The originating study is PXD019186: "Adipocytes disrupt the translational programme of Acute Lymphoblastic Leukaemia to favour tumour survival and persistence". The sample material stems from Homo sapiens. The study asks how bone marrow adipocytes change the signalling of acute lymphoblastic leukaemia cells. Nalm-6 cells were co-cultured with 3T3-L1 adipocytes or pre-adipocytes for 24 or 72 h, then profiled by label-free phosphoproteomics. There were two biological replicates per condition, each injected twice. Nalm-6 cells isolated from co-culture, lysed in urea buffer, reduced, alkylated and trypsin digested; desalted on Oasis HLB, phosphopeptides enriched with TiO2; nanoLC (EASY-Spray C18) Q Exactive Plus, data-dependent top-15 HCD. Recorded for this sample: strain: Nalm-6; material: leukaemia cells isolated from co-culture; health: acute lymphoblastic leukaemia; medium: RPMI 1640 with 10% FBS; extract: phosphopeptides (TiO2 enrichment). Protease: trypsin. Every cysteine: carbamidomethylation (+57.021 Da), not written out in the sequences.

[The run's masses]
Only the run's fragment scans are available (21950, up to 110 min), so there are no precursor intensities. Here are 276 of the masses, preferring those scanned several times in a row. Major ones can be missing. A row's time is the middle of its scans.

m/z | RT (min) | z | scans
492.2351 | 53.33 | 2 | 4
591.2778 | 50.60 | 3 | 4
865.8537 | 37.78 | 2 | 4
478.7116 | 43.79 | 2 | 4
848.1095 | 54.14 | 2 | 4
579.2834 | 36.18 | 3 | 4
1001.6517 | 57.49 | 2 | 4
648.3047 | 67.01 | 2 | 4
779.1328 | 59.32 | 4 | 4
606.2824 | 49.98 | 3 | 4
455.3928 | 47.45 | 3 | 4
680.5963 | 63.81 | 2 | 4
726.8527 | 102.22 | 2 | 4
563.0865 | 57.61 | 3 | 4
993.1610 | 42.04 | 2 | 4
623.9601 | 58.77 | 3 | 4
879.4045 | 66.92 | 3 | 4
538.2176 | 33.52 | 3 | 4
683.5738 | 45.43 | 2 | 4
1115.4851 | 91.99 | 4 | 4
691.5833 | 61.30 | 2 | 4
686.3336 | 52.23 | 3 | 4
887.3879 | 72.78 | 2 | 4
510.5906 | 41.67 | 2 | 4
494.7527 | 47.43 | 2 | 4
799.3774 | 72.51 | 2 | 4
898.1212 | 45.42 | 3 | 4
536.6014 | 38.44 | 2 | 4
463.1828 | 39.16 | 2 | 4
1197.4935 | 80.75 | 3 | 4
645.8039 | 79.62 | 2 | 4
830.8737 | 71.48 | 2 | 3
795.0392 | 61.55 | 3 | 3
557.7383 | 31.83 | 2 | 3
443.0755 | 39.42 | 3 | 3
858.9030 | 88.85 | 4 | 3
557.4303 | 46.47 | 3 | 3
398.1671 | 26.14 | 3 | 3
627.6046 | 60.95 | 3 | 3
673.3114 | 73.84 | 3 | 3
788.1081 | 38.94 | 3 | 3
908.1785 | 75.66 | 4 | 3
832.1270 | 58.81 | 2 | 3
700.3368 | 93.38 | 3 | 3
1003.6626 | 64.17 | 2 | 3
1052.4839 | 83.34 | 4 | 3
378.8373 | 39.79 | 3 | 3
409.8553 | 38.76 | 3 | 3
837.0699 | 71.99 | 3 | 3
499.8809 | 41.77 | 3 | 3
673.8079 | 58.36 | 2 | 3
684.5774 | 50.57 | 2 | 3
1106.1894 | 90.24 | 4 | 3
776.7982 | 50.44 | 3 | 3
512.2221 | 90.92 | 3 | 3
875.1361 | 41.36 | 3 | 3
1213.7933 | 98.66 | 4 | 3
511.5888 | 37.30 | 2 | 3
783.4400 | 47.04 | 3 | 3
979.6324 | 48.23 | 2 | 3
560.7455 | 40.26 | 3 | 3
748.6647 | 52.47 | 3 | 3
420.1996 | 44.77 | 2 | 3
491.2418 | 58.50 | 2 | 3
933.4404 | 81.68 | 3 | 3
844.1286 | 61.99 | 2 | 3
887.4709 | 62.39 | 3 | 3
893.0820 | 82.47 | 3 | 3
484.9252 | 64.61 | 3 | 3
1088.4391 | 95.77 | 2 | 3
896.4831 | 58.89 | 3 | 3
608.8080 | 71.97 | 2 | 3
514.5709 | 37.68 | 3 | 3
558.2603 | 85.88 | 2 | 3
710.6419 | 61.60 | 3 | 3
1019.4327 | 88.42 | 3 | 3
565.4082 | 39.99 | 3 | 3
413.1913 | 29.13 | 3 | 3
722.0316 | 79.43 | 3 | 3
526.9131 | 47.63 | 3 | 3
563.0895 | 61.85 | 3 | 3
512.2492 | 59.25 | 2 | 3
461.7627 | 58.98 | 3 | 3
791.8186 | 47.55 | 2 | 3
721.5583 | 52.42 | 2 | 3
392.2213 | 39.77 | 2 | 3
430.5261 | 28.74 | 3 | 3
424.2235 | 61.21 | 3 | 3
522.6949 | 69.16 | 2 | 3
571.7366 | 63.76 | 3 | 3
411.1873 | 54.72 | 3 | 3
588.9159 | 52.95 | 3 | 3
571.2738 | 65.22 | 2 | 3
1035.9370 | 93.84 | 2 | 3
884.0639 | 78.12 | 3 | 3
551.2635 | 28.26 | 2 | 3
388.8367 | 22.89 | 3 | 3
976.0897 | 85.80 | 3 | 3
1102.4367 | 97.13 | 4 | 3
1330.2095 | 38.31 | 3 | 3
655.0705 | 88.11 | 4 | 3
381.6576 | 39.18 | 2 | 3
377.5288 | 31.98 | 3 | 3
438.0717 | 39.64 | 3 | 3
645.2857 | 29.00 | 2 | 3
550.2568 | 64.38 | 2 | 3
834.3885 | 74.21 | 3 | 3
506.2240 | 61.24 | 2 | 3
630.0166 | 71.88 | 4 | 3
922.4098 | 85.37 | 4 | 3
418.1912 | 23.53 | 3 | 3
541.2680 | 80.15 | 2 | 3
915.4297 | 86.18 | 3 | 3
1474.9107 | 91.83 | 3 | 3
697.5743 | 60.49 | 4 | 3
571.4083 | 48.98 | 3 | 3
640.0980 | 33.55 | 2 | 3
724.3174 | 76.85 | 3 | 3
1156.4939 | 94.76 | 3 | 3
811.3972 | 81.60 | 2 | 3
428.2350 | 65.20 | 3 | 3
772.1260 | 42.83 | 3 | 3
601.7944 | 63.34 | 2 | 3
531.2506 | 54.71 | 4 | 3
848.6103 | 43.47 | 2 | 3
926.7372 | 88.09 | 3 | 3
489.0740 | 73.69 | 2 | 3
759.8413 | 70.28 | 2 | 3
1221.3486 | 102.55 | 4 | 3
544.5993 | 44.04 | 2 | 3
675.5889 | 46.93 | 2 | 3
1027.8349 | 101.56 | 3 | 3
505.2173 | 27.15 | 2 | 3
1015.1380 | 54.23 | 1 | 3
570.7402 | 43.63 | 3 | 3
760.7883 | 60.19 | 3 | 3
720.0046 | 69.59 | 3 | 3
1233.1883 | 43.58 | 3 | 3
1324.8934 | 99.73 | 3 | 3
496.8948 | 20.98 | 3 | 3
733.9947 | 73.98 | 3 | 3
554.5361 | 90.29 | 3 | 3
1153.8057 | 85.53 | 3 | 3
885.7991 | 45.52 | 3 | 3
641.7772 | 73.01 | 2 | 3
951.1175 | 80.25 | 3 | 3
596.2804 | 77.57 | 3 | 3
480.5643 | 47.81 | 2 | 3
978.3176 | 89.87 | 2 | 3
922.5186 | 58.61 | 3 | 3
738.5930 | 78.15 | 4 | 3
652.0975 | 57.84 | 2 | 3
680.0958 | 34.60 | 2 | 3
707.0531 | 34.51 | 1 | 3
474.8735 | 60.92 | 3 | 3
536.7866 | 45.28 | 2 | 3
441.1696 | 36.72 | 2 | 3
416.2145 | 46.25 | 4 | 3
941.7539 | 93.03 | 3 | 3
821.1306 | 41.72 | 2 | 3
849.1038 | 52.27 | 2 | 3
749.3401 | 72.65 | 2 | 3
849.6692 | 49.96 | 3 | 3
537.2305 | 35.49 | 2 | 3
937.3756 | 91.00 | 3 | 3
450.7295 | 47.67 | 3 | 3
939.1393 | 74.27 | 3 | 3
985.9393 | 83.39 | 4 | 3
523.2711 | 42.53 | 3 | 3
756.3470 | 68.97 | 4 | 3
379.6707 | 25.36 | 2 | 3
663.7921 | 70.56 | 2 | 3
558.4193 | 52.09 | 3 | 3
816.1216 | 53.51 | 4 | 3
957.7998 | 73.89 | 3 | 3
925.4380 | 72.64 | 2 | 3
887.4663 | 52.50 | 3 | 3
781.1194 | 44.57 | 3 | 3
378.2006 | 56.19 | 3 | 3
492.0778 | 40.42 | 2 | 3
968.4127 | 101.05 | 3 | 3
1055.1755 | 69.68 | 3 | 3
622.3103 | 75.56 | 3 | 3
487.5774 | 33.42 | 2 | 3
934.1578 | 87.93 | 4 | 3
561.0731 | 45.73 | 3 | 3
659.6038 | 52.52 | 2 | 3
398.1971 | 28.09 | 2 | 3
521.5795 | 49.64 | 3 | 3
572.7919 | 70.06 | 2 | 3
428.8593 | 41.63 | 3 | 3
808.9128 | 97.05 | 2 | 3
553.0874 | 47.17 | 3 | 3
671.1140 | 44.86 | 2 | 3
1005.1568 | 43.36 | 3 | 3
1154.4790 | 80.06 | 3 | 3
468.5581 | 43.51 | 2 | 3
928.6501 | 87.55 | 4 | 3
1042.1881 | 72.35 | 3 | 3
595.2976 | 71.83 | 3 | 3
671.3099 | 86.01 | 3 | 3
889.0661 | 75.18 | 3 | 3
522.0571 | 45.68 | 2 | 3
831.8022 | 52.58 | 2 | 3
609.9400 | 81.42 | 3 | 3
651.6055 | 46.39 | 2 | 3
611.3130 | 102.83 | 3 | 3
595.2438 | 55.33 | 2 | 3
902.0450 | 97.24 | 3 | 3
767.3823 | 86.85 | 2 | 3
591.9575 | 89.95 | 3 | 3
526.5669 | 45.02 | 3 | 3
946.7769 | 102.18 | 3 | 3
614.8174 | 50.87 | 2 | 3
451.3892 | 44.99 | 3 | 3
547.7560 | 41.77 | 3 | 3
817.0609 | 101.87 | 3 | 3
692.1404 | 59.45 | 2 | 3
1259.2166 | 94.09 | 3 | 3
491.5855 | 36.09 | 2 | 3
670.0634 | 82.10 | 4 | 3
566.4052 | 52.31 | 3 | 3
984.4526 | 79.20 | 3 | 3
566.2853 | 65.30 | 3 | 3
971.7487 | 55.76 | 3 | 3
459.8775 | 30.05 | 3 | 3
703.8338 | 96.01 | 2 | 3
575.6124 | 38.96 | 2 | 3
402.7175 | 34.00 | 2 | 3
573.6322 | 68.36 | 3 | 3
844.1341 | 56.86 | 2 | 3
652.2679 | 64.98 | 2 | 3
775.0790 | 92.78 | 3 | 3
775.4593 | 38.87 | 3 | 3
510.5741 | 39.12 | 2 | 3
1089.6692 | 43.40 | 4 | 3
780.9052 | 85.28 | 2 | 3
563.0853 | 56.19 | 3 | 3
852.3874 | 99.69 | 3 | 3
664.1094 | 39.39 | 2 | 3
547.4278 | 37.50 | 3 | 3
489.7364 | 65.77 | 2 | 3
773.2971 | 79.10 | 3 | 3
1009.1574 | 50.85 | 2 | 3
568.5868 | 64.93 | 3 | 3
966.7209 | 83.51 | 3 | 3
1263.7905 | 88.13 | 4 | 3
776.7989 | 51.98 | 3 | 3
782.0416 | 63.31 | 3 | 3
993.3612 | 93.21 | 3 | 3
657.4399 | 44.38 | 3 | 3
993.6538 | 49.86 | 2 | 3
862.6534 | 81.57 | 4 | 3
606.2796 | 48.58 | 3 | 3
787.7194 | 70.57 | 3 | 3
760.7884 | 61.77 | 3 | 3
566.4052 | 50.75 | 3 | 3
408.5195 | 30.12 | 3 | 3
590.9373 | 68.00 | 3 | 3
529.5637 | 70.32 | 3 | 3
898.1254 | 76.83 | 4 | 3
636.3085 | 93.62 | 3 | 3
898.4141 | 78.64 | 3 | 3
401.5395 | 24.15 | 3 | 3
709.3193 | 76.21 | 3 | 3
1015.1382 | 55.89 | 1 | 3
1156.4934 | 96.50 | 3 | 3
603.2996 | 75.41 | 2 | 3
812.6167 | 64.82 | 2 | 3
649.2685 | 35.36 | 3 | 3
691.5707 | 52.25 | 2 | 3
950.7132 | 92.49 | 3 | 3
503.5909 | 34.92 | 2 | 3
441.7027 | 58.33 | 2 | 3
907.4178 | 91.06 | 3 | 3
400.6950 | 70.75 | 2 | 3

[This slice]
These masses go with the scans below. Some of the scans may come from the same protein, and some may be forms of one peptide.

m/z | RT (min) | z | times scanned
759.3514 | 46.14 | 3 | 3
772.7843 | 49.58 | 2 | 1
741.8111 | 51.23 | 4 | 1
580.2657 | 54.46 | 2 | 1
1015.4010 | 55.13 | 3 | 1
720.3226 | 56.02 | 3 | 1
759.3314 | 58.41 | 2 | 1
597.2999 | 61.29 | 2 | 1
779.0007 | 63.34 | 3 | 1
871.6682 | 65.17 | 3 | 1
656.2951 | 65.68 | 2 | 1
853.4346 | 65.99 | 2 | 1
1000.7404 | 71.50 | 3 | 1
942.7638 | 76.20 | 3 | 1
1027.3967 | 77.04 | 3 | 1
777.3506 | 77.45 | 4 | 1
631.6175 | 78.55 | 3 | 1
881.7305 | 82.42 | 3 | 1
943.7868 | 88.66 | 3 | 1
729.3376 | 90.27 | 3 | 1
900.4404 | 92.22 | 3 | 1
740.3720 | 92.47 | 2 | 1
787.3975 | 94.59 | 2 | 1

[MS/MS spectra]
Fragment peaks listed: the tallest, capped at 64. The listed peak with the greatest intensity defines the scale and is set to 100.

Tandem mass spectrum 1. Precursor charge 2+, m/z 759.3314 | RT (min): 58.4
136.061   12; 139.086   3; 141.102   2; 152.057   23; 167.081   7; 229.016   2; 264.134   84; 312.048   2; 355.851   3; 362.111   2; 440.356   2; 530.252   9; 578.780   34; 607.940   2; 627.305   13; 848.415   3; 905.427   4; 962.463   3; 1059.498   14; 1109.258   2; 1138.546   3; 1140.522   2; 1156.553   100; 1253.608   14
Fragment matches: y9 = 905.43, y11 +PG = 1059.50, y11++ = 530.25, y12 +P = 1156.55, y12++ = 578.78, y13 +P = 1253.61, y13++ = 627.31, b3 +S[+79.9663]PP = 362.11, y12-H2O = 1138.55, b2-H3PO4 = 167.08, b3-H3PO4 = 264.13
ID: S[+79.9663]PPPPGGGNLGMNSR
ID confidence: 90%
Source protein: Myocyte-specific enhancer factor 2A (MEF2A, Q02078)

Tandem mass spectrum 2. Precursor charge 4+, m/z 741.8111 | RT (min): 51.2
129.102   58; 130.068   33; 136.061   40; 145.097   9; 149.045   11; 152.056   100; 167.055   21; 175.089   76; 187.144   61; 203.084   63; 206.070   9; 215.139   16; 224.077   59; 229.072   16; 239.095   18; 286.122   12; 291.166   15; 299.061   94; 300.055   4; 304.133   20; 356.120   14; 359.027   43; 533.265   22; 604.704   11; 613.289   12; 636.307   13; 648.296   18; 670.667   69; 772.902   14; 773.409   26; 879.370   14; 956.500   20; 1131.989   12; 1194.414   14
Fragment matches: y3 +GSK = 291.17, y5 +NQ = 533.27, y6 +D = 648.30, b2 +MA = 203.08, b3 +T = 304.13, y1-H2O = 129.10, b3-H2O = 286.12, a2 = 175.09
ID: MATLTSGGEKPNKDLESCS[+79.9663]DDDNQGSK
ID confidence: 30%
Next best: MATLTSGGEKPNKDLES[+79.9663]CSDDDNQGSK, 20%; MATLTS[+79.9663]GGEKPNKDLESCSDDDNQGSK, 5%
Source protein: G patch domain-containing protein 4 (GPATCH4, Q5T3I0), if the peptide is right

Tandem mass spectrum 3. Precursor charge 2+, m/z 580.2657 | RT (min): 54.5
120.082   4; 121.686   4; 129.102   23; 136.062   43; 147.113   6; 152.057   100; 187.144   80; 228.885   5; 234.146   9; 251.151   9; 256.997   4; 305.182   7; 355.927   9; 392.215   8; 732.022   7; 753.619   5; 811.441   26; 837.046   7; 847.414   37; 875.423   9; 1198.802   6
Fragment matches: y1 +K = 147.11, y2 +S = 234.15, y3 +A = 305.18, y4 +S = 392.22, y1-H2O = 129.10, y9-H3PO4 = 847.41, a2 = 187.14
ID: TIS[+79.9663]DGTISASK
ID confidence: 85%
Next best: TISDGT[+79.9663]ISASK, 10%
Source protein: Formin-binding protein 1-like (FNBP1L, Q5T0N5)

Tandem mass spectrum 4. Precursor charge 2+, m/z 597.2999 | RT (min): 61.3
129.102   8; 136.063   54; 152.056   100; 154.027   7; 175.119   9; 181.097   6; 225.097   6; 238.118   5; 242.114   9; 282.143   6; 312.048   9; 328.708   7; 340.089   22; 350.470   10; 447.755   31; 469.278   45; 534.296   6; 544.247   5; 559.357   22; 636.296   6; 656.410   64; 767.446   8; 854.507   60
Fragment matches: y1 +R = 175.12, y5 = 559.36, y6 +P = 656.41, y6++ = 328.71, y8 +PT = 854.51, b3 +SAT[+79.9663] = 340.09, y9-H3PO4++ = 469.28, b3-H3PO4 = 242.11
ID: SAT[+79.9663]PTPTVIAR
ID confidence: 90%
Next best: S[+79.9663]ATPTPTVIAR, 10%
Source protein: Zinc finger protein 516 (ZNF516, Q92618)

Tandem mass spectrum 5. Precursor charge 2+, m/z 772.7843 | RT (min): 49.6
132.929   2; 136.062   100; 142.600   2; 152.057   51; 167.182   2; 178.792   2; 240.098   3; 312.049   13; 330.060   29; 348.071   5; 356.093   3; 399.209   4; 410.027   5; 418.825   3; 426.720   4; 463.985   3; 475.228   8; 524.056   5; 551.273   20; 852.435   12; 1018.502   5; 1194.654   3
Fragment matches: y3 +SHR = 399.21, y7 = 852.44, y7++ = 426.72, y9-H3PO4 = 1018.50
ID: S[+79.9663]CTPS[+79.9663]PDQISHR
ID confidence: 65%
Next best: SCT[+79.9663]PS[+79.9663]PDQISHR, 15%; S[+79.9663]CT[+79.9663]PSPDQISHR, 5%
Source protein: Zinc finger CCCH-type antiviral protein 1 (ZC3HAV1, Q7Z2W4)

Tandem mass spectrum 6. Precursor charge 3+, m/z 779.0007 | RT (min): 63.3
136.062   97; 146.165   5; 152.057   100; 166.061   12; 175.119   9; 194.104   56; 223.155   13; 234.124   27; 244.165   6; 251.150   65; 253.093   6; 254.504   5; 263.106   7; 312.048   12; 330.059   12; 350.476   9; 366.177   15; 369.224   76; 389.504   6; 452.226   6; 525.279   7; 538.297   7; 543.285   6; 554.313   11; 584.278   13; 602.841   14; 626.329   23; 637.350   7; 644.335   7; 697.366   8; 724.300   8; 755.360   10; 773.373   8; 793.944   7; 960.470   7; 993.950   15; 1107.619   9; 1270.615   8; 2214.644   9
Fragment matches: y1 +R = 175.12, y3 +PP = 369.22, y5 +SS = 543.29, y6 +T = 644.34, y7 +E = 773.37, b2 +LH = 251.15, b3 +D = 366.18, b5 +FL = 626.33, b6 +A = 697.37, y5-H2O = 525.28, y7-H2O = 755.36, b8-H3PO4++ = 452.23, a2 = 223.16
ID: LHDFLAHS[+79.9663]SEESEETSSPPR
ID confidence: 60%
Next best: LHDFLAHSSEES[+79.9663]EETSSPPR, 20%; LHDFLAHSS[+79.9663]EESEETSSPPR, 10%; LHDFLAHSSEESEETSS[+79.9663]PPR, 5%
Source protein: Transcriptional regulator ATRX (ATRX, P46100)

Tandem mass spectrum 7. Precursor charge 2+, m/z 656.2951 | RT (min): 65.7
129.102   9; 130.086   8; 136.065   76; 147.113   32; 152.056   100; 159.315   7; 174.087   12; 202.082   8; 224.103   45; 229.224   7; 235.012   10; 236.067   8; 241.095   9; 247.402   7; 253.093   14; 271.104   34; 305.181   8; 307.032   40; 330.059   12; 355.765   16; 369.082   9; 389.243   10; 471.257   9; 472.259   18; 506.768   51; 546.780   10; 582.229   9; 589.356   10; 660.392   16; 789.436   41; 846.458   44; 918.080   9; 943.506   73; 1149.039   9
Fragment matches: y1 +K = 147.11, y3 +LE = 389.24, y5 +SL = 589.36, y6 +A = 660.39, y7 +E = 789.44, y8 +G = 846.46, y9 +P = 943.51, y9++ = 472.26, b2 +NS = 202.08, b3 +S[+79.9663] = 369.08, y1-H2O = 129.10, y1-NH3 = 130.09, y10-H3PO4++ = 506.77, b3-H3PO4 = 271.10, a2 = 174.09
ID: NSS[+79.9663]PGEASLLEK
ID confidence: 98%
Source protein: Nucleolar protein 8 (NOL8, Q76FK4)

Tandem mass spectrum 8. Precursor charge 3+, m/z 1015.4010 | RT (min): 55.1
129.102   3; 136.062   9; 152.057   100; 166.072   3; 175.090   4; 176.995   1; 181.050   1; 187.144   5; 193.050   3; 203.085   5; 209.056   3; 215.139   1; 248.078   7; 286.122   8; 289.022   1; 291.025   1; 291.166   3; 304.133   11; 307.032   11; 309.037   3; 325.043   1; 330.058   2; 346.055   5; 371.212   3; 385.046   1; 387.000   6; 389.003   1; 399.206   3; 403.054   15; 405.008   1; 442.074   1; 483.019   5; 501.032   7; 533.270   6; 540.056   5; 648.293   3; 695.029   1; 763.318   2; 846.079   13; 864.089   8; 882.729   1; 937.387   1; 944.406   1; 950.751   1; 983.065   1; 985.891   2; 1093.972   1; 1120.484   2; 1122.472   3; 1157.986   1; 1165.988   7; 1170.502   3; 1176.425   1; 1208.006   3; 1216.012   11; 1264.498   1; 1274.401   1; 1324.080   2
Fragment matches: y3 +GSK = 291.17, y5 +NQ = 533.27, y6 +D = 648.29, y7 +D = 763.32, b2 +MA = 203.09, b3 +T = 304.13, y1-H2O = 129.10, y11-H3PO4 = 1274.40, b3-H2O = 286.12, b4-H2O = 399.21, b23-H3PO4++ = 1264.50, a2 = 175.09
ID: MATLTSGGEKPNKDLES[+79.9663]CS[+79.9663]DDDNQGSK
ID confidence: 70%
Next best: MATLTS[+79.9663]GGEKPNKDLES[+79.9663]CSDDDNQGSK, 5%
Source protein: G patch domain-containing protein 4 (GPATCH4, Q5T3I0), if the peptide is right

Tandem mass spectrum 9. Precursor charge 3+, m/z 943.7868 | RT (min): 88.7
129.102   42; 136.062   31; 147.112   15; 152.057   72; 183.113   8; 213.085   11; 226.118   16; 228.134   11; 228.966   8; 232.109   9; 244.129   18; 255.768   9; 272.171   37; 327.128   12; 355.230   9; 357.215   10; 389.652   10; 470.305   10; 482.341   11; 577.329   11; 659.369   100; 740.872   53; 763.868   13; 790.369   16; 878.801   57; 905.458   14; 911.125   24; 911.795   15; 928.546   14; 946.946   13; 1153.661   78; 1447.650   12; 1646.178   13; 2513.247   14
Fragment matches: y1 +K = 147.11, y6 = 659.37, y9 +GVL = 928.55, y11 +PQ = 1153.66, y11++ = 577.33, b2 +KD = 244.13, b3 +L = 357.22, y1-H2O = 129.10, b2-H2O = 226.12, b7-NH3 = 790.37, p-H3PO4+++ = 911.13
ID: KDLS[+79.9663]LGLDDSRTNT[+79.9663]PQGVLPSSQLK
ID confidence: 35%
Next best: KDLSLGLDDS[+79.9663]RTNT[+79.9663]PQGVLPSSQLK, 20%; KDLSLGLDDSRT[+79.9663]NT[+79.9663]PQGVLPSSQLK, 15%; KDLS[+79.9663]LGLDDS[+79.9663]RTNTPQGVLPSSQLK, 10%
Source protein: Cyclin-dependent kinase 13 (CDK13, Q14004), if the peptide is right

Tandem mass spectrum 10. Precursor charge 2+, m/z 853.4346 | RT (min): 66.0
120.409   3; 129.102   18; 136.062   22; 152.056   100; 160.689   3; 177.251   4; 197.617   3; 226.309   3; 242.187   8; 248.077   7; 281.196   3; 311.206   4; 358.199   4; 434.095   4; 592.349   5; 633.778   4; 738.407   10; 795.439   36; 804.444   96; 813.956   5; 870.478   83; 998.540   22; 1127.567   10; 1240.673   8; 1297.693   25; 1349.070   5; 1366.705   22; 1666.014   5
Fragment matches: y8 = 870.48, y9 +Q = 998.54, y10 +E = 1127.57, y11 +L = 1240.67, y12 +G = 1297.69, b2 +KL = 242.19, y13-H3PO4 = 1366.71, b3-H3PO4 = 311.21, b7-H3PO4 = 738.41, p-H3PO4++ = 804.44
ID: KLS[+79.9663]GLEQPQGALQTR
ID confidence: 90%
Source protein: WD repeat-containing protein 74 (WDR74, Q6RFH5)

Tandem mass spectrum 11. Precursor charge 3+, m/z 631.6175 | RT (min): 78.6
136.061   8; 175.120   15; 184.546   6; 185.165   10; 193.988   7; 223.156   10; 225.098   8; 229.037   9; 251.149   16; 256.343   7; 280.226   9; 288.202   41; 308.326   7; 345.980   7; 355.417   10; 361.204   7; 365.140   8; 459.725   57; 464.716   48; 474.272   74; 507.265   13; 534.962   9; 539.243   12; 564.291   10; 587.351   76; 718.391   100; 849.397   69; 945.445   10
Fragment matches: y1 +R = 175.12, y2 +L = 288.20, y4 +GE = 474.27, y5 +I = 587.35, y6 +M = 718.39, b2 +HL = 251.15, b4 +QQ = 507.27, b5 +G = 564.29, b3-H2O = 361.20, b8-H3PO4 = 849.40, b10-H3PO4++ = 539.24, a2 = 223.16
ID: HLQQGSES[+79.9663]PMMIGELR
ID confidence: 80%
Next best: HLQQGS[+79.9663]ESPMMIGELR, 20%
Source protein: Ubiquitin carboxyl-terminal hydrolase 24 (USP24, Q9UPU5)

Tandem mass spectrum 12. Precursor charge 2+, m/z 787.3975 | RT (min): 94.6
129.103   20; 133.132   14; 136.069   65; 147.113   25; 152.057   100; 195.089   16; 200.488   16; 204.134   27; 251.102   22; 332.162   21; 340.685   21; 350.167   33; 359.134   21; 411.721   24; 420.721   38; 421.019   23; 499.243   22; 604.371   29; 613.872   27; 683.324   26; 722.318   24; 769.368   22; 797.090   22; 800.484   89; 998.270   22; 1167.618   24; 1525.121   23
Fragment matches: y1 +K = 147.11, y6 = 604.37, y8 +PV = 800.48, y11 +SLS[+79.9663] = 1167.62, b2 +YS = 251.10, b3 +V = 350.17, y1-H2O = 129.10, b3-H2O = 332.16
ID: YSVGSLS[+79.9663]PVSASVLK
ID confidence: 80%
Next best: YSVGS[+79.9663]LSPVSASVLK, 10%
Source protein: Protein DBF4 homolog A (DBF4, Q9UBU7)

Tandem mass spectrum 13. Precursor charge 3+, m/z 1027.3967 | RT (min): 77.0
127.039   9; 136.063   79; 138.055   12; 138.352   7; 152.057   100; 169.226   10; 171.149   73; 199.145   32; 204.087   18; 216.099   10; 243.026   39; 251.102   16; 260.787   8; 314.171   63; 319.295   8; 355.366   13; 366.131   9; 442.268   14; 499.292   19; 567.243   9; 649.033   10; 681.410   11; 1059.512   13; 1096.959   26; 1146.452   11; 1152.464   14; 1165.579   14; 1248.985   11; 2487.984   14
Fragment matches: y4 = 442.27, y5 +G = 499.29, b2 +VV = 199.15, b3 +D = 314.17, y10-H3PO4 = 1059.51, a2 = 171.15, DYS internal = 366.13
ID: VVDYSQFQES[+79.9663]DDADEDYGRDS[+79.9663]GPPTK
ID confidence: 25%
Next best: VVDYS[+79.9663]QFQESDDADEDYGRDS[+79.9663]GPPTK, 15%; VVDY[+79.9663]SQFQESDDADEDYGRDS[+79.9663]GPPTK, 10%
Source protein: Nuclear ubiquitous casein and cyclin-dependent kinase substrate 1 (NUCKS1, Q9H1E3), if the peptide is right

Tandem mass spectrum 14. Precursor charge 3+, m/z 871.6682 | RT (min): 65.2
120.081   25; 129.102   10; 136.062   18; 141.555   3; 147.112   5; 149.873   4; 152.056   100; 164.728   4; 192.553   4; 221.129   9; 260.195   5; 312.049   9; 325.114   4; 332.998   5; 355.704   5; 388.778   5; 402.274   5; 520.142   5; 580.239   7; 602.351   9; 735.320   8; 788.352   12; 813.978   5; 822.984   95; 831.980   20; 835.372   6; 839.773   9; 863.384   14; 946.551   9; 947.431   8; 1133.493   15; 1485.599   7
Fragment matches: y1 +K = 147.11, y2 +L = 260.20, y4 +AA = 402.27, y6 +AE = 602.35, y9 +DDD = 947.43, y11 +GE = 1133.49, b6 = 735.32, b7 +Q = 863.38, y1-H2O = 129.10, a2 = 221.13, immonium F = 120.08
ID: FTDKDQQPS[+79.9663]GS[+79.9663]EGEDDDAEAALK
ID confidence: 90%
Source protein: THUMP domain-containing protein 1 (THUMPD1, Q9NXG2)

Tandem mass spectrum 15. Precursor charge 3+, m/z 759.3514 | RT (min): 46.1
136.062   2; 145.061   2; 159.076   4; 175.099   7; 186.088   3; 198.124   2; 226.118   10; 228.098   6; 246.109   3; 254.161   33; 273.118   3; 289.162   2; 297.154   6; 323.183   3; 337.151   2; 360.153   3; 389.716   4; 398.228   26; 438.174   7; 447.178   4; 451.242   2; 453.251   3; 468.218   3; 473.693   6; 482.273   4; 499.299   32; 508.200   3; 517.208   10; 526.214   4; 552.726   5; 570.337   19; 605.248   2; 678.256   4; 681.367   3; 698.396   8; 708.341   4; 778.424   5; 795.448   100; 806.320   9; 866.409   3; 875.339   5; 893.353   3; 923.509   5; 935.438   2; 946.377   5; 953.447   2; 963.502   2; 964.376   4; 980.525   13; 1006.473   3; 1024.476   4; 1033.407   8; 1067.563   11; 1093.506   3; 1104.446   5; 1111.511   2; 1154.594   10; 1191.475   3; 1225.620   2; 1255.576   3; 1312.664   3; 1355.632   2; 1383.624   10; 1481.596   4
Fragment matches: y2 +NR = 289.16, y4 +PL = 499.30, y5 +A = 570.34, y6 +Q = 698.40, y7 +P = 795.45, y7++ = 398.23, y8 +Q = 923.51, y9 +G = 980.53, y10 +S = 1067.56, y11 +S = 1154.59, y12 +A = 1225.62, y13 +S = 1312.66, b2 +RP = 254.16, b5 +S[+79.9663]QE = 678.26, b6 +Q = 806.32, b7 +S = 893.35, b7++ = 447.18, b9++ +AS = 526.21, b11++ +AS = 605.25, b14 +SGQ = 1481.60, y4-NH3 = 482.27, y6-NH3 = 681.37, y7-NH3 = 778.42, y7-NH3++ = 389.72, y9-NH3 = 963.50, b3-H3PO4 = 323.18, b4-H3PO4 = 451.24, b6-H3PO4 = 708.34, b7-H2O = 875.34, b7-H2O++ = 438.17, b8-H3PO4 = 866.41, b8-H2O = 946.38, b8-H2O++ = 473.69, b9-H3PO4 = 953.45, b9-H2O = 1033.41, b9-H2O++ = 517.21, b10-H3PO4 = 1024.48, b10-H2O = 1104.45, b10-H2O++ = 552.73, b11-H3PO4 = 1111.51, b11-H2O = 1191.48, b13-H3PO4 = 1255.58, b14-H3PO4 = 1383.62, SG internal = 145.06, SA internal = 159.08, GQ internal = 186.09, QP-CO internal = 198.12, QP internal = 226.12, SAS-H2O internal = 228.10, SAS internal = 246.11, SGQ internal = 273.12, PQA internal = 297.15, SSGQ internal = 360.15
ID: RPS[+79.9663]QEQSASASSGQPQAPLNR
ID confidence: 99%
Source protein: FK506-binding protein 15 (FKBP15, Q5T1M5)

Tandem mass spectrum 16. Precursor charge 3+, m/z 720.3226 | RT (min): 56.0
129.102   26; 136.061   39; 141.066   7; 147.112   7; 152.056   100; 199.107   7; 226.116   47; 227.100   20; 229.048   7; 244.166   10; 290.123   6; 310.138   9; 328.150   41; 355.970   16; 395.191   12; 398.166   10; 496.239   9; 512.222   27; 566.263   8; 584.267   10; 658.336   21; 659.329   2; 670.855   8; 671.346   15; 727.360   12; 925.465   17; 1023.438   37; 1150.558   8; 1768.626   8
Fragment matches: y1 +K = 147.11, y2 +P = 244.17, y6 = 658.34, y9 +PTS[+79.9663] = 1023.44, y9++ = 512.22, b7 = 584.27, y1-H2O = 129.10, y7-H3PO4 = 727.36, y9-H3PO4 = 925.47, b5-H2O = 398.17, PET-H2O internal = 310.14, PET internal = 328.15, PAPE internal = 395.19, PAPET internal = 496.24
ID: EGAASPAPETPQPTS[+79.9663]PETSPK
ID confidence: 85%
Source protein: Coiled-coil domain-containing protein 9 (CCDC9, Q9Y3X0)

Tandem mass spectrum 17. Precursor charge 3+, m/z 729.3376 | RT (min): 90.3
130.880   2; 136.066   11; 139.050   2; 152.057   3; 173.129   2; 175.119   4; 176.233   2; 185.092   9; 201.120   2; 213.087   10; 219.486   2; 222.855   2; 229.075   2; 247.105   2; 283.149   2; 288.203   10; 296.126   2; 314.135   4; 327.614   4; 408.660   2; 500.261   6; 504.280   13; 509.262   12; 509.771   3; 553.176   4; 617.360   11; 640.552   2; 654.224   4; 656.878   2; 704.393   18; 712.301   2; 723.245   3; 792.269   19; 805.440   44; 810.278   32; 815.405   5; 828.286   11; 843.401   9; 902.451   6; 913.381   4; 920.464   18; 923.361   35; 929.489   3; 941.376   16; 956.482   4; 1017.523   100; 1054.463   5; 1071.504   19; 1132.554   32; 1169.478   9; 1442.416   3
Fragment matches: y1 +R = 175.12, y2 +L = 288.20, y4 +SE = 504.28, y5 +L = 617.36, y6 +S = 704.39, y7 +T = 805.44, y8 +D = 920.46, y9 +P = 1017.52, y9++ = 509.26, y10 +D = 1132.55, b5 = 553.18, b6 +T = 654.22, b6++ = 327.61, b8 +SS = 828.29, b9 +L = 941.38, b10 +I = 1054.46, b11 +D = 1169.48, y8-H2O = 902.45, y9-H2O++ = 500.26, b3-H3PO4 = 283.15, b7-H2O = 723.25, b8-H2O = 810.28, b9-H3PO4 = 843.40, b9-H2O = 923.36, b10-H3PO4 = 956.48, b11-H3PO4 = 1071.50, a9 = 913.38, DP-CO internal = 185.09, DP internal = 213.09, PDT-H2O internal = 296.13, PDT internal = 314.14
ID: RGS[+79.9663]GDTSSLIDPDTSLSELR
ID confidence: 98%
Source protein: Leucine-rich repeat flightless-interacting protein 2 (LRRFIP2, Q9Y608)

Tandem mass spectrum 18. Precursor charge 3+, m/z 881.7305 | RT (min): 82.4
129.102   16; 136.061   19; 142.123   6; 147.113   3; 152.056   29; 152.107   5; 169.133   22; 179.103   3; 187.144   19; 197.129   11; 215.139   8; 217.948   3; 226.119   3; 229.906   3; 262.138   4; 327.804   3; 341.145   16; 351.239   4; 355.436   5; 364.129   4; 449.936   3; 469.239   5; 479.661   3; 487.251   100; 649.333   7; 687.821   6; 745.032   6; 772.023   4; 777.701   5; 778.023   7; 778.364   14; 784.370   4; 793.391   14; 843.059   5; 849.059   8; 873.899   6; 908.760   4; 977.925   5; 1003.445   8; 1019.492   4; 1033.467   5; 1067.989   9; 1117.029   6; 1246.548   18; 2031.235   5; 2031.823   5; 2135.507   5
Fragment matches: y1 +K = 147.11, y2 +D = 262.14, y4 +PQ = 487.25, y8 = 1003.45, y11 +GAD = 1246.55, y12++ +K = 687.82, y18++ = 1033.47, b2 +LT = 215.14, b7 = 778.36, y1-H2O = 129.10, y4-H2O = 469.24, y14-NH3++ = 784.37, y19-H3PO4++ = 1067.99, b2-H2O = 197.13, a2 = 187.14, p-H3PO4+++ = 849.06, PQ internal = 226.12, PQD internal = 341.15, PVS[+79.9663] internal = 364.13
ID: LTPVS[+79.9663]LSNS[+79.9663]PIKGADCQEVPQDK
ID confidence: 65%
Next best: LTPVS[+79.9663]LS[+79.9663]NSPIKGADCQEVPQDK, 10%; LTPVSLS[+79.9663]NS[+79.9663]PIKGADCQEVPQDK, 5%
Source protein: Transcriptional regulator ATRX (ATRX, P46100)

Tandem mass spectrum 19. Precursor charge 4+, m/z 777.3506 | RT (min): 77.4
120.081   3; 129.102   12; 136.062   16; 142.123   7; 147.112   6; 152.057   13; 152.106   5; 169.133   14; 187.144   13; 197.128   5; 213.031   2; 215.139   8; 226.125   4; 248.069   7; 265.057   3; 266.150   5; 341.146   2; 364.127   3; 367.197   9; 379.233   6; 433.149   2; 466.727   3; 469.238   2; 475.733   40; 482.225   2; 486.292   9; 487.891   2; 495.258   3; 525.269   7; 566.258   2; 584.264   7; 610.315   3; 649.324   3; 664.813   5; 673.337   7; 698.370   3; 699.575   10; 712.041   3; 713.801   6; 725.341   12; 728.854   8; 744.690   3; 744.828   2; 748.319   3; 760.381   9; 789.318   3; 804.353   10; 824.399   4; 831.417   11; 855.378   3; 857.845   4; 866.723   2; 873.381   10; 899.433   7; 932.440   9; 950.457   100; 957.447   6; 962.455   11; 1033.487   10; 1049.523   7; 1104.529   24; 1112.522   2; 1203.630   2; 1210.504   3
Fragment matches: y1 +K = 147.11, y3 +GY = 367.20, y4 +D = 482.23, y5 +K = 610.32, y6 +D = 725.34, y8 +PQ = 950.46, y8++ = 475.73, y9 +V = 1049.52, y9++ = 525.27, y15++ = 855.38, b2 +LT = 215.14, y1-H2O = 129.10, y8-H2O = 932.44, y8-H2O++ = 466.73, b2-H2O = 197.13, b6-H2O = 673.34, a2 = 187.14, S[+79.9663]P internal = 265.06, PQD internal = 341.15, PVS[+79.9663] internal = 364.13, PQDK internal = 469.24, PQDKD internal = 584.26
ID: LTPVS[+79.9663]LSNS[+79.9663]PIKGADCQEVPQDKDGYK
ID confidence: 35%
Next best: LTPVSLS[+79.9663]NS[+79.9663]PIKGADCQEVPQDKDGYK, 20%; LT[+79.9663]PVSLSNS[+79.9663]PIKGADCQEVPQDKDGYK, 15%; LTPVS[+79.9663]LS[+79.9663]NSPIKGADCQEVPQDKDGYK, 5%
Source protein: Transcriptional regulator ATRX (ATRX, P46100), if the peptide is right

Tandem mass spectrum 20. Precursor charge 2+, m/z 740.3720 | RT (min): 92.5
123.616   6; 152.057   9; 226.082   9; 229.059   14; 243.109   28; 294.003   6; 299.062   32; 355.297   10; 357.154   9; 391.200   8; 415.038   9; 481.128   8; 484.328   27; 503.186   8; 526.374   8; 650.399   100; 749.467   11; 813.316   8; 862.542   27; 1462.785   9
Fragment matches: y4 = 484.33, b2 +NQ = 243.11, b3 +N = 357.15, y6-H3PO4 = 650.40, y7-H3PO4 = 749.47, y8-H3PO4 = 862.54, b2-NH3 = 226.08, b4-NH3 = 503.19, NYL internal = 391.20
ID: NQNYLVPS[+79.9663]PVLR
ID confidence: 99%
Source protein: Zinc finger protein 639 (ZNF639, Q9UID6)

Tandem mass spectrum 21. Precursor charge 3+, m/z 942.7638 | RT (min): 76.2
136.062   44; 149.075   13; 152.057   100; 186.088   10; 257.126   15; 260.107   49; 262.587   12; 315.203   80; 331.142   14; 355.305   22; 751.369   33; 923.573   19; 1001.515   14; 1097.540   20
Fragment matches: y3 +PAK = 315.20, y9 = 923.57, b2 +MQ = 260.11, b3 +A = 331.14, QAG internal = 257.13
ID: MQAGQISVQSSEPS[+79.9663]S[+79.9663]PEPGKVNIPAK
ID confidence: 15%
Next best: MQAGQISVQSS[+79.9663]EPSS[+79.9663]PEPGKVNIPAK, 10%; MQAGQIS[+79.9663]VQSSEPSS[+79.9663]PEPGKVNIPAK, 10%; MQAGQISVQS[+79.9663]SEPSS[+79.9663]PEPGKVNIPAK, 10%
Source protein: Zinc finger E-box-binding homeobox 1 (ZEB1, P37275), if the peptide is right

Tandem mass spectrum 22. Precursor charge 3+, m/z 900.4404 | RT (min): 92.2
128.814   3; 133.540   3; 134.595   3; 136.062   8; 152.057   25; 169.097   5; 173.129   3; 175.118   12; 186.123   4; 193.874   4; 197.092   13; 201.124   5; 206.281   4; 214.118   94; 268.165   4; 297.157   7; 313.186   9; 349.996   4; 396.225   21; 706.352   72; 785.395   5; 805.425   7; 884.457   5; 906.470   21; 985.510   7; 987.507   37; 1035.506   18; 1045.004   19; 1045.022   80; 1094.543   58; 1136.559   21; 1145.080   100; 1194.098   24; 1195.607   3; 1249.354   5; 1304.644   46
Fragment matches: y1 +R = 175.12, y6 = 706.35, y7 +V = 805.43, y8 +T = 906.47, y9 +E = 1035.51, y10 +T = 1136.56, y12 +PA = 1304.64, b2 +VN = 214.12, b3 +V = 313.19, y18-H3PO4++ = 987.51, y19-H3PO4++ = 1045.02, y20-H3PO4++ = 1094.54, y21-H3PO4++ = 1145.08, b2-NH3 = 197.09, b4-H2O = 396.23, a2 = 186.12, PA internal = 169.10, VT-CO internal = 173.13, VT internal = 201.12, VPA internal = 268.17
ID: VNVTVDYIRPAS[+79.9663]PATETVPAFSER
ID confidence: 99%
Source protein: Staphylococcal nuclease domain-containing protein 1 (SND1, Q7KZF4)

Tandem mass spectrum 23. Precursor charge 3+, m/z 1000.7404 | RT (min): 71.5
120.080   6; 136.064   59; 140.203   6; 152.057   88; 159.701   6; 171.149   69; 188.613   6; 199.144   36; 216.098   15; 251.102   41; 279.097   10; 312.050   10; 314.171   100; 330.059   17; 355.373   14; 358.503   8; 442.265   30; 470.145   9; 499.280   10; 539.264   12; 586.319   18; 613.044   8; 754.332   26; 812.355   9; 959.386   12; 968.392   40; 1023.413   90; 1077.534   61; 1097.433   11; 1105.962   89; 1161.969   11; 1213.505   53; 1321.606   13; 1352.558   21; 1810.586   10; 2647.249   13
Fragment matches: y4 = 442.27, y5 +G = 499.28, y6 +S = 586.32, y10 = 1077.53, y10++ = 539.26, y12 +ED = 1321.61, y14++ +AD = 754.33, b2 +VV = 199.14, b3 +D = 314.17, y18-H3PO4++ = 968.39, y20-H3PO4++ = 1105.96, y22-H3PO4++ = 1213.51, y24-H3PO4++ = 1352.56, a2 = 171.15, SQ internal = 216.10, YS internal = 251.10, DY internal = 279.10, immonium F = 120.08
ID: VVDYSQFQES[+79.9663]DDADEDYGRDSGPPTK
ID confidence: 90%
Source protein: Nuclear ubiquitous casein and cyclin-dependent kinase substrate 1 (NUCKS1, Q9H1E3)

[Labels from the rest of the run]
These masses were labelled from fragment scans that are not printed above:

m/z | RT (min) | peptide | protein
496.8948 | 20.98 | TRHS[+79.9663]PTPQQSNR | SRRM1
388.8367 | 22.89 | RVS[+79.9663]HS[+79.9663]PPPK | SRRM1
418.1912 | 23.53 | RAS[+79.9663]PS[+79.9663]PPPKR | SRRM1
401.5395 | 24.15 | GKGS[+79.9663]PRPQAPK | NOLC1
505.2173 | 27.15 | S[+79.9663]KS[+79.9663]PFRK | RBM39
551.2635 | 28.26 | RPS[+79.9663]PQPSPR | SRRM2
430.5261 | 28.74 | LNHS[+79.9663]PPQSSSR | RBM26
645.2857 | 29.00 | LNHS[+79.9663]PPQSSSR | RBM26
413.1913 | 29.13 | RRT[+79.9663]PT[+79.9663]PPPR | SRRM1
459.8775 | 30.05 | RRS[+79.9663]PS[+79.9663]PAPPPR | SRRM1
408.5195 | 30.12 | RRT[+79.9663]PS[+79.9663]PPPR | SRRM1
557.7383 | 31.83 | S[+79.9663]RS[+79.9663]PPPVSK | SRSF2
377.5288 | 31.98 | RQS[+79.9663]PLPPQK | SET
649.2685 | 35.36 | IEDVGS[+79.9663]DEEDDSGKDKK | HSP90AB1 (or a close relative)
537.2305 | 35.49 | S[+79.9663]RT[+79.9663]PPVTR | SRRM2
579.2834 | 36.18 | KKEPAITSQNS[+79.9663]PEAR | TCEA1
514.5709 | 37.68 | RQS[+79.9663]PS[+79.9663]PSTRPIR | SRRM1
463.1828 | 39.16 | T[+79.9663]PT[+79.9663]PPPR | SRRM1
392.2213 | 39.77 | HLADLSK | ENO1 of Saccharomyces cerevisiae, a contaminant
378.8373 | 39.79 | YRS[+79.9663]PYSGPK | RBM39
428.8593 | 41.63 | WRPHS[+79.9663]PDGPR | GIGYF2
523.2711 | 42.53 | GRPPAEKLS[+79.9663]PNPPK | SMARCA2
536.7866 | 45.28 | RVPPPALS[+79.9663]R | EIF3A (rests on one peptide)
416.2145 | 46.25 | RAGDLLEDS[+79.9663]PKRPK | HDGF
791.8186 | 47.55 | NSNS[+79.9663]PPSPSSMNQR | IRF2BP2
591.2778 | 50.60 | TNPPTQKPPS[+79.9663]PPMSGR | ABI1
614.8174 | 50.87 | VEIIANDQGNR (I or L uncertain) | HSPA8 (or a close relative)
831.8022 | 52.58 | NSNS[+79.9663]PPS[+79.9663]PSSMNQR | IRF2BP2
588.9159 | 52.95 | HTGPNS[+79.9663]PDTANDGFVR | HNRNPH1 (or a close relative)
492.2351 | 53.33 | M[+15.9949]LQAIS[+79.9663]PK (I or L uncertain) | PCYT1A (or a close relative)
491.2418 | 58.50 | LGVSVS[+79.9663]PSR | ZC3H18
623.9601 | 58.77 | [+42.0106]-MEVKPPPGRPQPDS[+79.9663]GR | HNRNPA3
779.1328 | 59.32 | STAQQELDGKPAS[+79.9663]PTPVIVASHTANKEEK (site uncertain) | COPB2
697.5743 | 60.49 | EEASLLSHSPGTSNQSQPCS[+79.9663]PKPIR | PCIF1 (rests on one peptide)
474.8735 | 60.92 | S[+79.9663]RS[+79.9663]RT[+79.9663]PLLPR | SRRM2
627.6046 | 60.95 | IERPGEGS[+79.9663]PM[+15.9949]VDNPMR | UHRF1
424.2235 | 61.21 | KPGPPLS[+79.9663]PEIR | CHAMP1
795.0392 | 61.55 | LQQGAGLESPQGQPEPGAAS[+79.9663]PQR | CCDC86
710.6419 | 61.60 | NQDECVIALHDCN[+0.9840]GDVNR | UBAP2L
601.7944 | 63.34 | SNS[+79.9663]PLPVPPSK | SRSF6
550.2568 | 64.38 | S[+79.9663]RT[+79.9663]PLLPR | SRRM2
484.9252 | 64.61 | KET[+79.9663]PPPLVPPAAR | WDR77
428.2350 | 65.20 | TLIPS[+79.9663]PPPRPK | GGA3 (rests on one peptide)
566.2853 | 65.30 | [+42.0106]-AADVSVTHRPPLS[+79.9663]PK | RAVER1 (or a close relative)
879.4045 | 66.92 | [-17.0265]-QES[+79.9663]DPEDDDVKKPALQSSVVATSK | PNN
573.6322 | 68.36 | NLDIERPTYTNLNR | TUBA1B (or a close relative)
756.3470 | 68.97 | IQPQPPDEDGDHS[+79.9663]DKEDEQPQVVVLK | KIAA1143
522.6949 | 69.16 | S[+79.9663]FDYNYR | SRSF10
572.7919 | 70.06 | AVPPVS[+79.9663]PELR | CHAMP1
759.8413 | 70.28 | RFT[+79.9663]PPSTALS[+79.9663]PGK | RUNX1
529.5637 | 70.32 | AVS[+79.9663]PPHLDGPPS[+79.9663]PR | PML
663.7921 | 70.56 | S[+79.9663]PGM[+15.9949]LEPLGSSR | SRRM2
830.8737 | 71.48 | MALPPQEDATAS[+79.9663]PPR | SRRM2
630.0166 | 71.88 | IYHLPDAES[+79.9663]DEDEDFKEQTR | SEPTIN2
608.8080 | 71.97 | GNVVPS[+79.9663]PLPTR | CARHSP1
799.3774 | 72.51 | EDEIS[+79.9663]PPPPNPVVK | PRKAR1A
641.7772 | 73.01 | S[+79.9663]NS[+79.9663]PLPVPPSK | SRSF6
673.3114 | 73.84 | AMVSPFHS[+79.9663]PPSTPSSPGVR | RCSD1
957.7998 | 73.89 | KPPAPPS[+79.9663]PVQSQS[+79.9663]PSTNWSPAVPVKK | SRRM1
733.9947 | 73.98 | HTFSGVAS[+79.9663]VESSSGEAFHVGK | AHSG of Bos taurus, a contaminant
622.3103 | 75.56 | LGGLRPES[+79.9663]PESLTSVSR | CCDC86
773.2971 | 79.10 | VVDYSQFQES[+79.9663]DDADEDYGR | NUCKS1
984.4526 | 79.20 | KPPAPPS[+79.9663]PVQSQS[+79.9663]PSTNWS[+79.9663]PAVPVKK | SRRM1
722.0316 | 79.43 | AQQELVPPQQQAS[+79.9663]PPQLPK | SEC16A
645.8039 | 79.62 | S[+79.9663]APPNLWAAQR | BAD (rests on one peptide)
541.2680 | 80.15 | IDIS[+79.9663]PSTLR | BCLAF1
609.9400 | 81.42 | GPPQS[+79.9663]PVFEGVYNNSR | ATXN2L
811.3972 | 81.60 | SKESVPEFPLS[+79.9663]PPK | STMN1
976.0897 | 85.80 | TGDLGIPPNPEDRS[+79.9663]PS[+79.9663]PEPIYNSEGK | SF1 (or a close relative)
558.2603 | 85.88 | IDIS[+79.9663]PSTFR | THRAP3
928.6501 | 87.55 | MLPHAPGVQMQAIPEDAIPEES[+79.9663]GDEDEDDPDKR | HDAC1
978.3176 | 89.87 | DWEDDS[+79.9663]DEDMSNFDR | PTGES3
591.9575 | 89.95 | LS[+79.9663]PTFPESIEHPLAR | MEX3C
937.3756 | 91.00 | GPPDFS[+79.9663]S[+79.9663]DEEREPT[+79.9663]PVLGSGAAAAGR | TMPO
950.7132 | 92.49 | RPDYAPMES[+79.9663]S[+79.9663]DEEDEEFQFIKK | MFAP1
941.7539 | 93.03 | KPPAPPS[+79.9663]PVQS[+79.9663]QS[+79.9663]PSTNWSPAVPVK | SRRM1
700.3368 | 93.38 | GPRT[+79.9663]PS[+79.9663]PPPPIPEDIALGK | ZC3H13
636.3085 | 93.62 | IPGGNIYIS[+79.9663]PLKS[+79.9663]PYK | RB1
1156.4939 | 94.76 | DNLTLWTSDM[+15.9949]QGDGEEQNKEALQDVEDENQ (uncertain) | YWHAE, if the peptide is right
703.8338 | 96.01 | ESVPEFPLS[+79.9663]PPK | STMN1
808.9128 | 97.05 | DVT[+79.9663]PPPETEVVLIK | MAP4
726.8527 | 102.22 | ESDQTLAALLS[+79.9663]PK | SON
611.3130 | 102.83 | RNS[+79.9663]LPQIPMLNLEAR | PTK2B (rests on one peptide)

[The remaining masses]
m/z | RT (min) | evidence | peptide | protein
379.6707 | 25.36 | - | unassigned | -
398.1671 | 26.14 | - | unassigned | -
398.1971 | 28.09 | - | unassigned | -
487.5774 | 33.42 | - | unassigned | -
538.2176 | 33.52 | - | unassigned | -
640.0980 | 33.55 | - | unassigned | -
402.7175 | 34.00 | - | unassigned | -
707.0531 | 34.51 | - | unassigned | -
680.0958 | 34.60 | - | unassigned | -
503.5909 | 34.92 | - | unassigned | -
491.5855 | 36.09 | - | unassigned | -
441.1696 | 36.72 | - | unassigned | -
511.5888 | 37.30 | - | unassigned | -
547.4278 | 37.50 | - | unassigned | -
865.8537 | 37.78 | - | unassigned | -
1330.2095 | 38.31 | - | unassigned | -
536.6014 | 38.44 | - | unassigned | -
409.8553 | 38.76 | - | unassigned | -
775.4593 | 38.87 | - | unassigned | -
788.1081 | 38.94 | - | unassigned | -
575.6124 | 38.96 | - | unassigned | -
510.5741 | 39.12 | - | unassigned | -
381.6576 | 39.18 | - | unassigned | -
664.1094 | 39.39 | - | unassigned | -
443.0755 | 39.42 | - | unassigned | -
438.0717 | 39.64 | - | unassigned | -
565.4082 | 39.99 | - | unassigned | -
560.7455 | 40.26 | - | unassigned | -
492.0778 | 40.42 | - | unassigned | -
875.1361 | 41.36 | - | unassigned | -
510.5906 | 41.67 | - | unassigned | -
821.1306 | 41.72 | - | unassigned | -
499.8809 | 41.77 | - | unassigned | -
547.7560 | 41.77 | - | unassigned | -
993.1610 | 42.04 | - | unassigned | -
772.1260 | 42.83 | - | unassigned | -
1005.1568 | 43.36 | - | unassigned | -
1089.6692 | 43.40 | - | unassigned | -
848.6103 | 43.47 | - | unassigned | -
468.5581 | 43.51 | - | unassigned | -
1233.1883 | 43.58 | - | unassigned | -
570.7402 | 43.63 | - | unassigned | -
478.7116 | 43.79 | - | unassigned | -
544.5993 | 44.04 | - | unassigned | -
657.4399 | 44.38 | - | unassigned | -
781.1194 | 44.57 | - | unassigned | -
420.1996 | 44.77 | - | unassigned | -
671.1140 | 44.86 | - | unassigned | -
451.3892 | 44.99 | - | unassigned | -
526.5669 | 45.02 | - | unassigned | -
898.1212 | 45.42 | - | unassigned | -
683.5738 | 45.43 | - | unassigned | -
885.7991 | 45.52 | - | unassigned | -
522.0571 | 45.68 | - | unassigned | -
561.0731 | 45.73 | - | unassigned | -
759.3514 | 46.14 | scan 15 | RPS[+79.9663]QEQSASASSGQPQAPLNR | FKBP15
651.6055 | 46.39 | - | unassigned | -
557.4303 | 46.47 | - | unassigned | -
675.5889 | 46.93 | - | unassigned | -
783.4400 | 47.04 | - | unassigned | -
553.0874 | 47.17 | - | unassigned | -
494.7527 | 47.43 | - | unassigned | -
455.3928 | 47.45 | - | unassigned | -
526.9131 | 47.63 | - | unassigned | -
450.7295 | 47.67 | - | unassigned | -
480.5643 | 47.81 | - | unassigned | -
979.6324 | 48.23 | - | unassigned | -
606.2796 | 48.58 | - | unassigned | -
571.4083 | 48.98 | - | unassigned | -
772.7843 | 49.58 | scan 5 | S[+79.9663]CTPS[+79.9663]PDQISHR (site uncertain) | ZC3HAV1
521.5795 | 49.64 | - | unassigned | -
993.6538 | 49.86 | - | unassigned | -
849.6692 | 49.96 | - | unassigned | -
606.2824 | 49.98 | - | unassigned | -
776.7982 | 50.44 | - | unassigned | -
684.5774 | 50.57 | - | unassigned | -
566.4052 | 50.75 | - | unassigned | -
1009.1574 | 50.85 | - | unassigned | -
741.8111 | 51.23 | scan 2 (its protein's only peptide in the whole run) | MATLTSGGEKPNKDLESCS[+79.9663]DDDNQGSK (only a guess) | GPATCH4, if the peptide is right (rests on one peptide)
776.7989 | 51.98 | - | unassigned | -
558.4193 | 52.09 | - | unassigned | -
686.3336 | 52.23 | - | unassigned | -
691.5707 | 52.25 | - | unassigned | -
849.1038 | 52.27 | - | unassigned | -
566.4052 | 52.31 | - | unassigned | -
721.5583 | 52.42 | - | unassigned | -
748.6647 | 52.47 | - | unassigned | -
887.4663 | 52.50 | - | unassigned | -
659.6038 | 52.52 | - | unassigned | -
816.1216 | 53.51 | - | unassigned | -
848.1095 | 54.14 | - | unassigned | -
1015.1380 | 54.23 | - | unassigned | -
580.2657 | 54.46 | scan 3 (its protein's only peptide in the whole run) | TIS[+79.9663]DGTISASK (site uncertain) | FNBP1L (rests on one peptide)
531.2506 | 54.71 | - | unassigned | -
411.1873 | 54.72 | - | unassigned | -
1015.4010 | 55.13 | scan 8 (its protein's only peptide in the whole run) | MATLTSGGEKPNKDLES[+79.9663]CS[+79.9663]DDDNQGSK (uncertain) | GPATCH4, if the peptide is right (rests on one peptide)
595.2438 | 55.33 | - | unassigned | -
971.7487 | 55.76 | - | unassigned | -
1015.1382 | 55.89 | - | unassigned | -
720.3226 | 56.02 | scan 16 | EGAASPAPETPQPTS[+79.9663]PETSPK | CCDC9
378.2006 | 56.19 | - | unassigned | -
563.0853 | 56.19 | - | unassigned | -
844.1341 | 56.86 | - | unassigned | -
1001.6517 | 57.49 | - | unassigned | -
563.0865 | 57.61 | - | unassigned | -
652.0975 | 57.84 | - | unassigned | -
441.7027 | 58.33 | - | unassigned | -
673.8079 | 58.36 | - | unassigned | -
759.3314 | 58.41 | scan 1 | S[+79.9663]PPPPGGGNLGMNSR | MEF2A
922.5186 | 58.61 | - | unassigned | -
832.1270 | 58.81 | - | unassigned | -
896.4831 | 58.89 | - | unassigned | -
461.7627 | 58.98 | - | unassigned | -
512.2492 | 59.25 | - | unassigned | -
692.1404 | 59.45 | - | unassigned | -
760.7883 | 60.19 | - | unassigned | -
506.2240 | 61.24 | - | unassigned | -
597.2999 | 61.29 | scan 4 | SAT[+79.9663]PTPTVIAR (site uncertain) | ZNF516
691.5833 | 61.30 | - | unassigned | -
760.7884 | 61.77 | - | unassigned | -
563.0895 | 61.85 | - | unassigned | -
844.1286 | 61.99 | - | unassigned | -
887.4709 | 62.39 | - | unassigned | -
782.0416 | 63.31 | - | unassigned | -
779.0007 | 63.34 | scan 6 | LHDFLAHS[+79.9663]SEESEETSSPPR (site uncertain) | ATRX
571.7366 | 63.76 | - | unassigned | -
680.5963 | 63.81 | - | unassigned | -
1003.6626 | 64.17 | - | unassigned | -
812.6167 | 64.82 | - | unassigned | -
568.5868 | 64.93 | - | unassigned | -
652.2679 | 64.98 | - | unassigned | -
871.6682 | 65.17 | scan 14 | FTDKDQQPS[+79.9663]GS[+79.9663]EGEDDDAEAALK | THUMPD1
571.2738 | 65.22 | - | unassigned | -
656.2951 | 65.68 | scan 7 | NSS[+79.9663]PGEASLLEK | NOL8
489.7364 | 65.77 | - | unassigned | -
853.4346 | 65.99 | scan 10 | KLS[+79.9663]GLEQPQGALQTR | WDR74
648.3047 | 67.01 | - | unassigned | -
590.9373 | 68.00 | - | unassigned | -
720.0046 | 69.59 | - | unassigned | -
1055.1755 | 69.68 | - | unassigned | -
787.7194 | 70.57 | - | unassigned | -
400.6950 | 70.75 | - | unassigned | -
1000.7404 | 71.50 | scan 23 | VVDYSQFQES[+79.9663]DDADEDYGRDSGPPTK | NUCKS1
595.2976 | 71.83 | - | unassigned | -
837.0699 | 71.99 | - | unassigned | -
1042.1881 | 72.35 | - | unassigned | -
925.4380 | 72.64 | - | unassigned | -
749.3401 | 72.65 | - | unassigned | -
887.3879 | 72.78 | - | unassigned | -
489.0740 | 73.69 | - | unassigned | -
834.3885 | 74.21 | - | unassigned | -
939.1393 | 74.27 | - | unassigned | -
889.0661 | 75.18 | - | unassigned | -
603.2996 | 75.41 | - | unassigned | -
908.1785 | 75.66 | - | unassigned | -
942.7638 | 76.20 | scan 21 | MQAGQISVQSSEPS[+79.9663]S[+79.9663]PEPGKVNIPAK (only a guess) | ZEB1, if the peptide is right
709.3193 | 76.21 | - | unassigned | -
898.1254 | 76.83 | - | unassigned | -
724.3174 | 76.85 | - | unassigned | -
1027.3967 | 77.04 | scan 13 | VVDYSQFQES[+79.9663]DDADEDYGRDS[+79.9663]GPPTK (only a guess) | NUCKS1, if the peptide is right
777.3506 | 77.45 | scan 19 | LTPVS[+79.9663]LSNS[+79.9663]PIKGADCQEVPQDKDGYK (only a guess) | ATRX, if the peptide is right
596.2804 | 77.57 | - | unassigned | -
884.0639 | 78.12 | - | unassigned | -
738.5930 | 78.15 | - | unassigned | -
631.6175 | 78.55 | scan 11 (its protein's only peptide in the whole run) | HLQQGSES[+79.9663]PMMIGELR (site uncertain) | USP24 (rests on one peptide)
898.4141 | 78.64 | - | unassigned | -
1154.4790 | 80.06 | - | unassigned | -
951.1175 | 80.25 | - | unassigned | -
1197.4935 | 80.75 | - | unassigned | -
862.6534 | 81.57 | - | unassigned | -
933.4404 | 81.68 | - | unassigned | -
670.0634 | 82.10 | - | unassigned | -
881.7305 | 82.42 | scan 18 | LTPVS[+79.9663]LSNS[+79.9663]PIKGADCQEVPQDK (site uncertain) | ATRX
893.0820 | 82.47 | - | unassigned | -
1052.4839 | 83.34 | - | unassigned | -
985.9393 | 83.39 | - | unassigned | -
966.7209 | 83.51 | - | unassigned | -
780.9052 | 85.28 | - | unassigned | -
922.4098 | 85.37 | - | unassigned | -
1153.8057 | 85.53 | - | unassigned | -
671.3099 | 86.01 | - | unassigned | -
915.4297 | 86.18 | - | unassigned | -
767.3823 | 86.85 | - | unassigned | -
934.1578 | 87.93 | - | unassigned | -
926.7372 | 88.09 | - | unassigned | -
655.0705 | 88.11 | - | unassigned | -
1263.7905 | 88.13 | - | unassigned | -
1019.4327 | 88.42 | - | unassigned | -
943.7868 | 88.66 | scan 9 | KDLS[+79.9663]LGLDDSRTNT[+79.9663]PQGVLPSSQLK (only a guess) | CDK13, if the peptide is right
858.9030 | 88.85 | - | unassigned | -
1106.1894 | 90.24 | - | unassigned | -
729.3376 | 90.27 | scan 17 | RGS[+79.9663]GDTSSLIDPDTSLSELR | LRRFIP2
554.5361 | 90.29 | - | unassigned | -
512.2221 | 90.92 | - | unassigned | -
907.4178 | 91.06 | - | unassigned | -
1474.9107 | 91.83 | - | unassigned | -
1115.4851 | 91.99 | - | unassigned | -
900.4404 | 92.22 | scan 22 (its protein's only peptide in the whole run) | VNVTVDYIRPAS[+79.9663]PATETVPAFSER | SND1 (rests on one peptide)
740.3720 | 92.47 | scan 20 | NQNYLVPS[+79.9663]PVLR | ZNF639
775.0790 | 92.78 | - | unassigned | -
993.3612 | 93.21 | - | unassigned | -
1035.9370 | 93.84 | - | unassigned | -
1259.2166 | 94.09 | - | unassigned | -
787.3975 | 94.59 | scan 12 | YSVGSLS[+79.9663]PVSASVLK (site uncertain) | DBF4
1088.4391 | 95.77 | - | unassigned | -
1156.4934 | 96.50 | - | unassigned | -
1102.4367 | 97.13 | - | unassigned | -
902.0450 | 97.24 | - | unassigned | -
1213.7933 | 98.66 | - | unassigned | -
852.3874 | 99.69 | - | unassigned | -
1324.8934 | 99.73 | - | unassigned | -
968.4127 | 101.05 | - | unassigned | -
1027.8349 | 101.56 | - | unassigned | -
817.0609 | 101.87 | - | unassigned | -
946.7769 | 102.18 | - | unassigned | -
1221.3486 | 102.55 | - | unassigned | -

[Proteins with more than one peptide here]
- Scans 6 and 18: 2 peptides of Transcriptional regulator ATRX (ATRX, P46100). These scans cover residues 18-37 and 590-612 of its 2492 residues. Scan 19 may belong here too.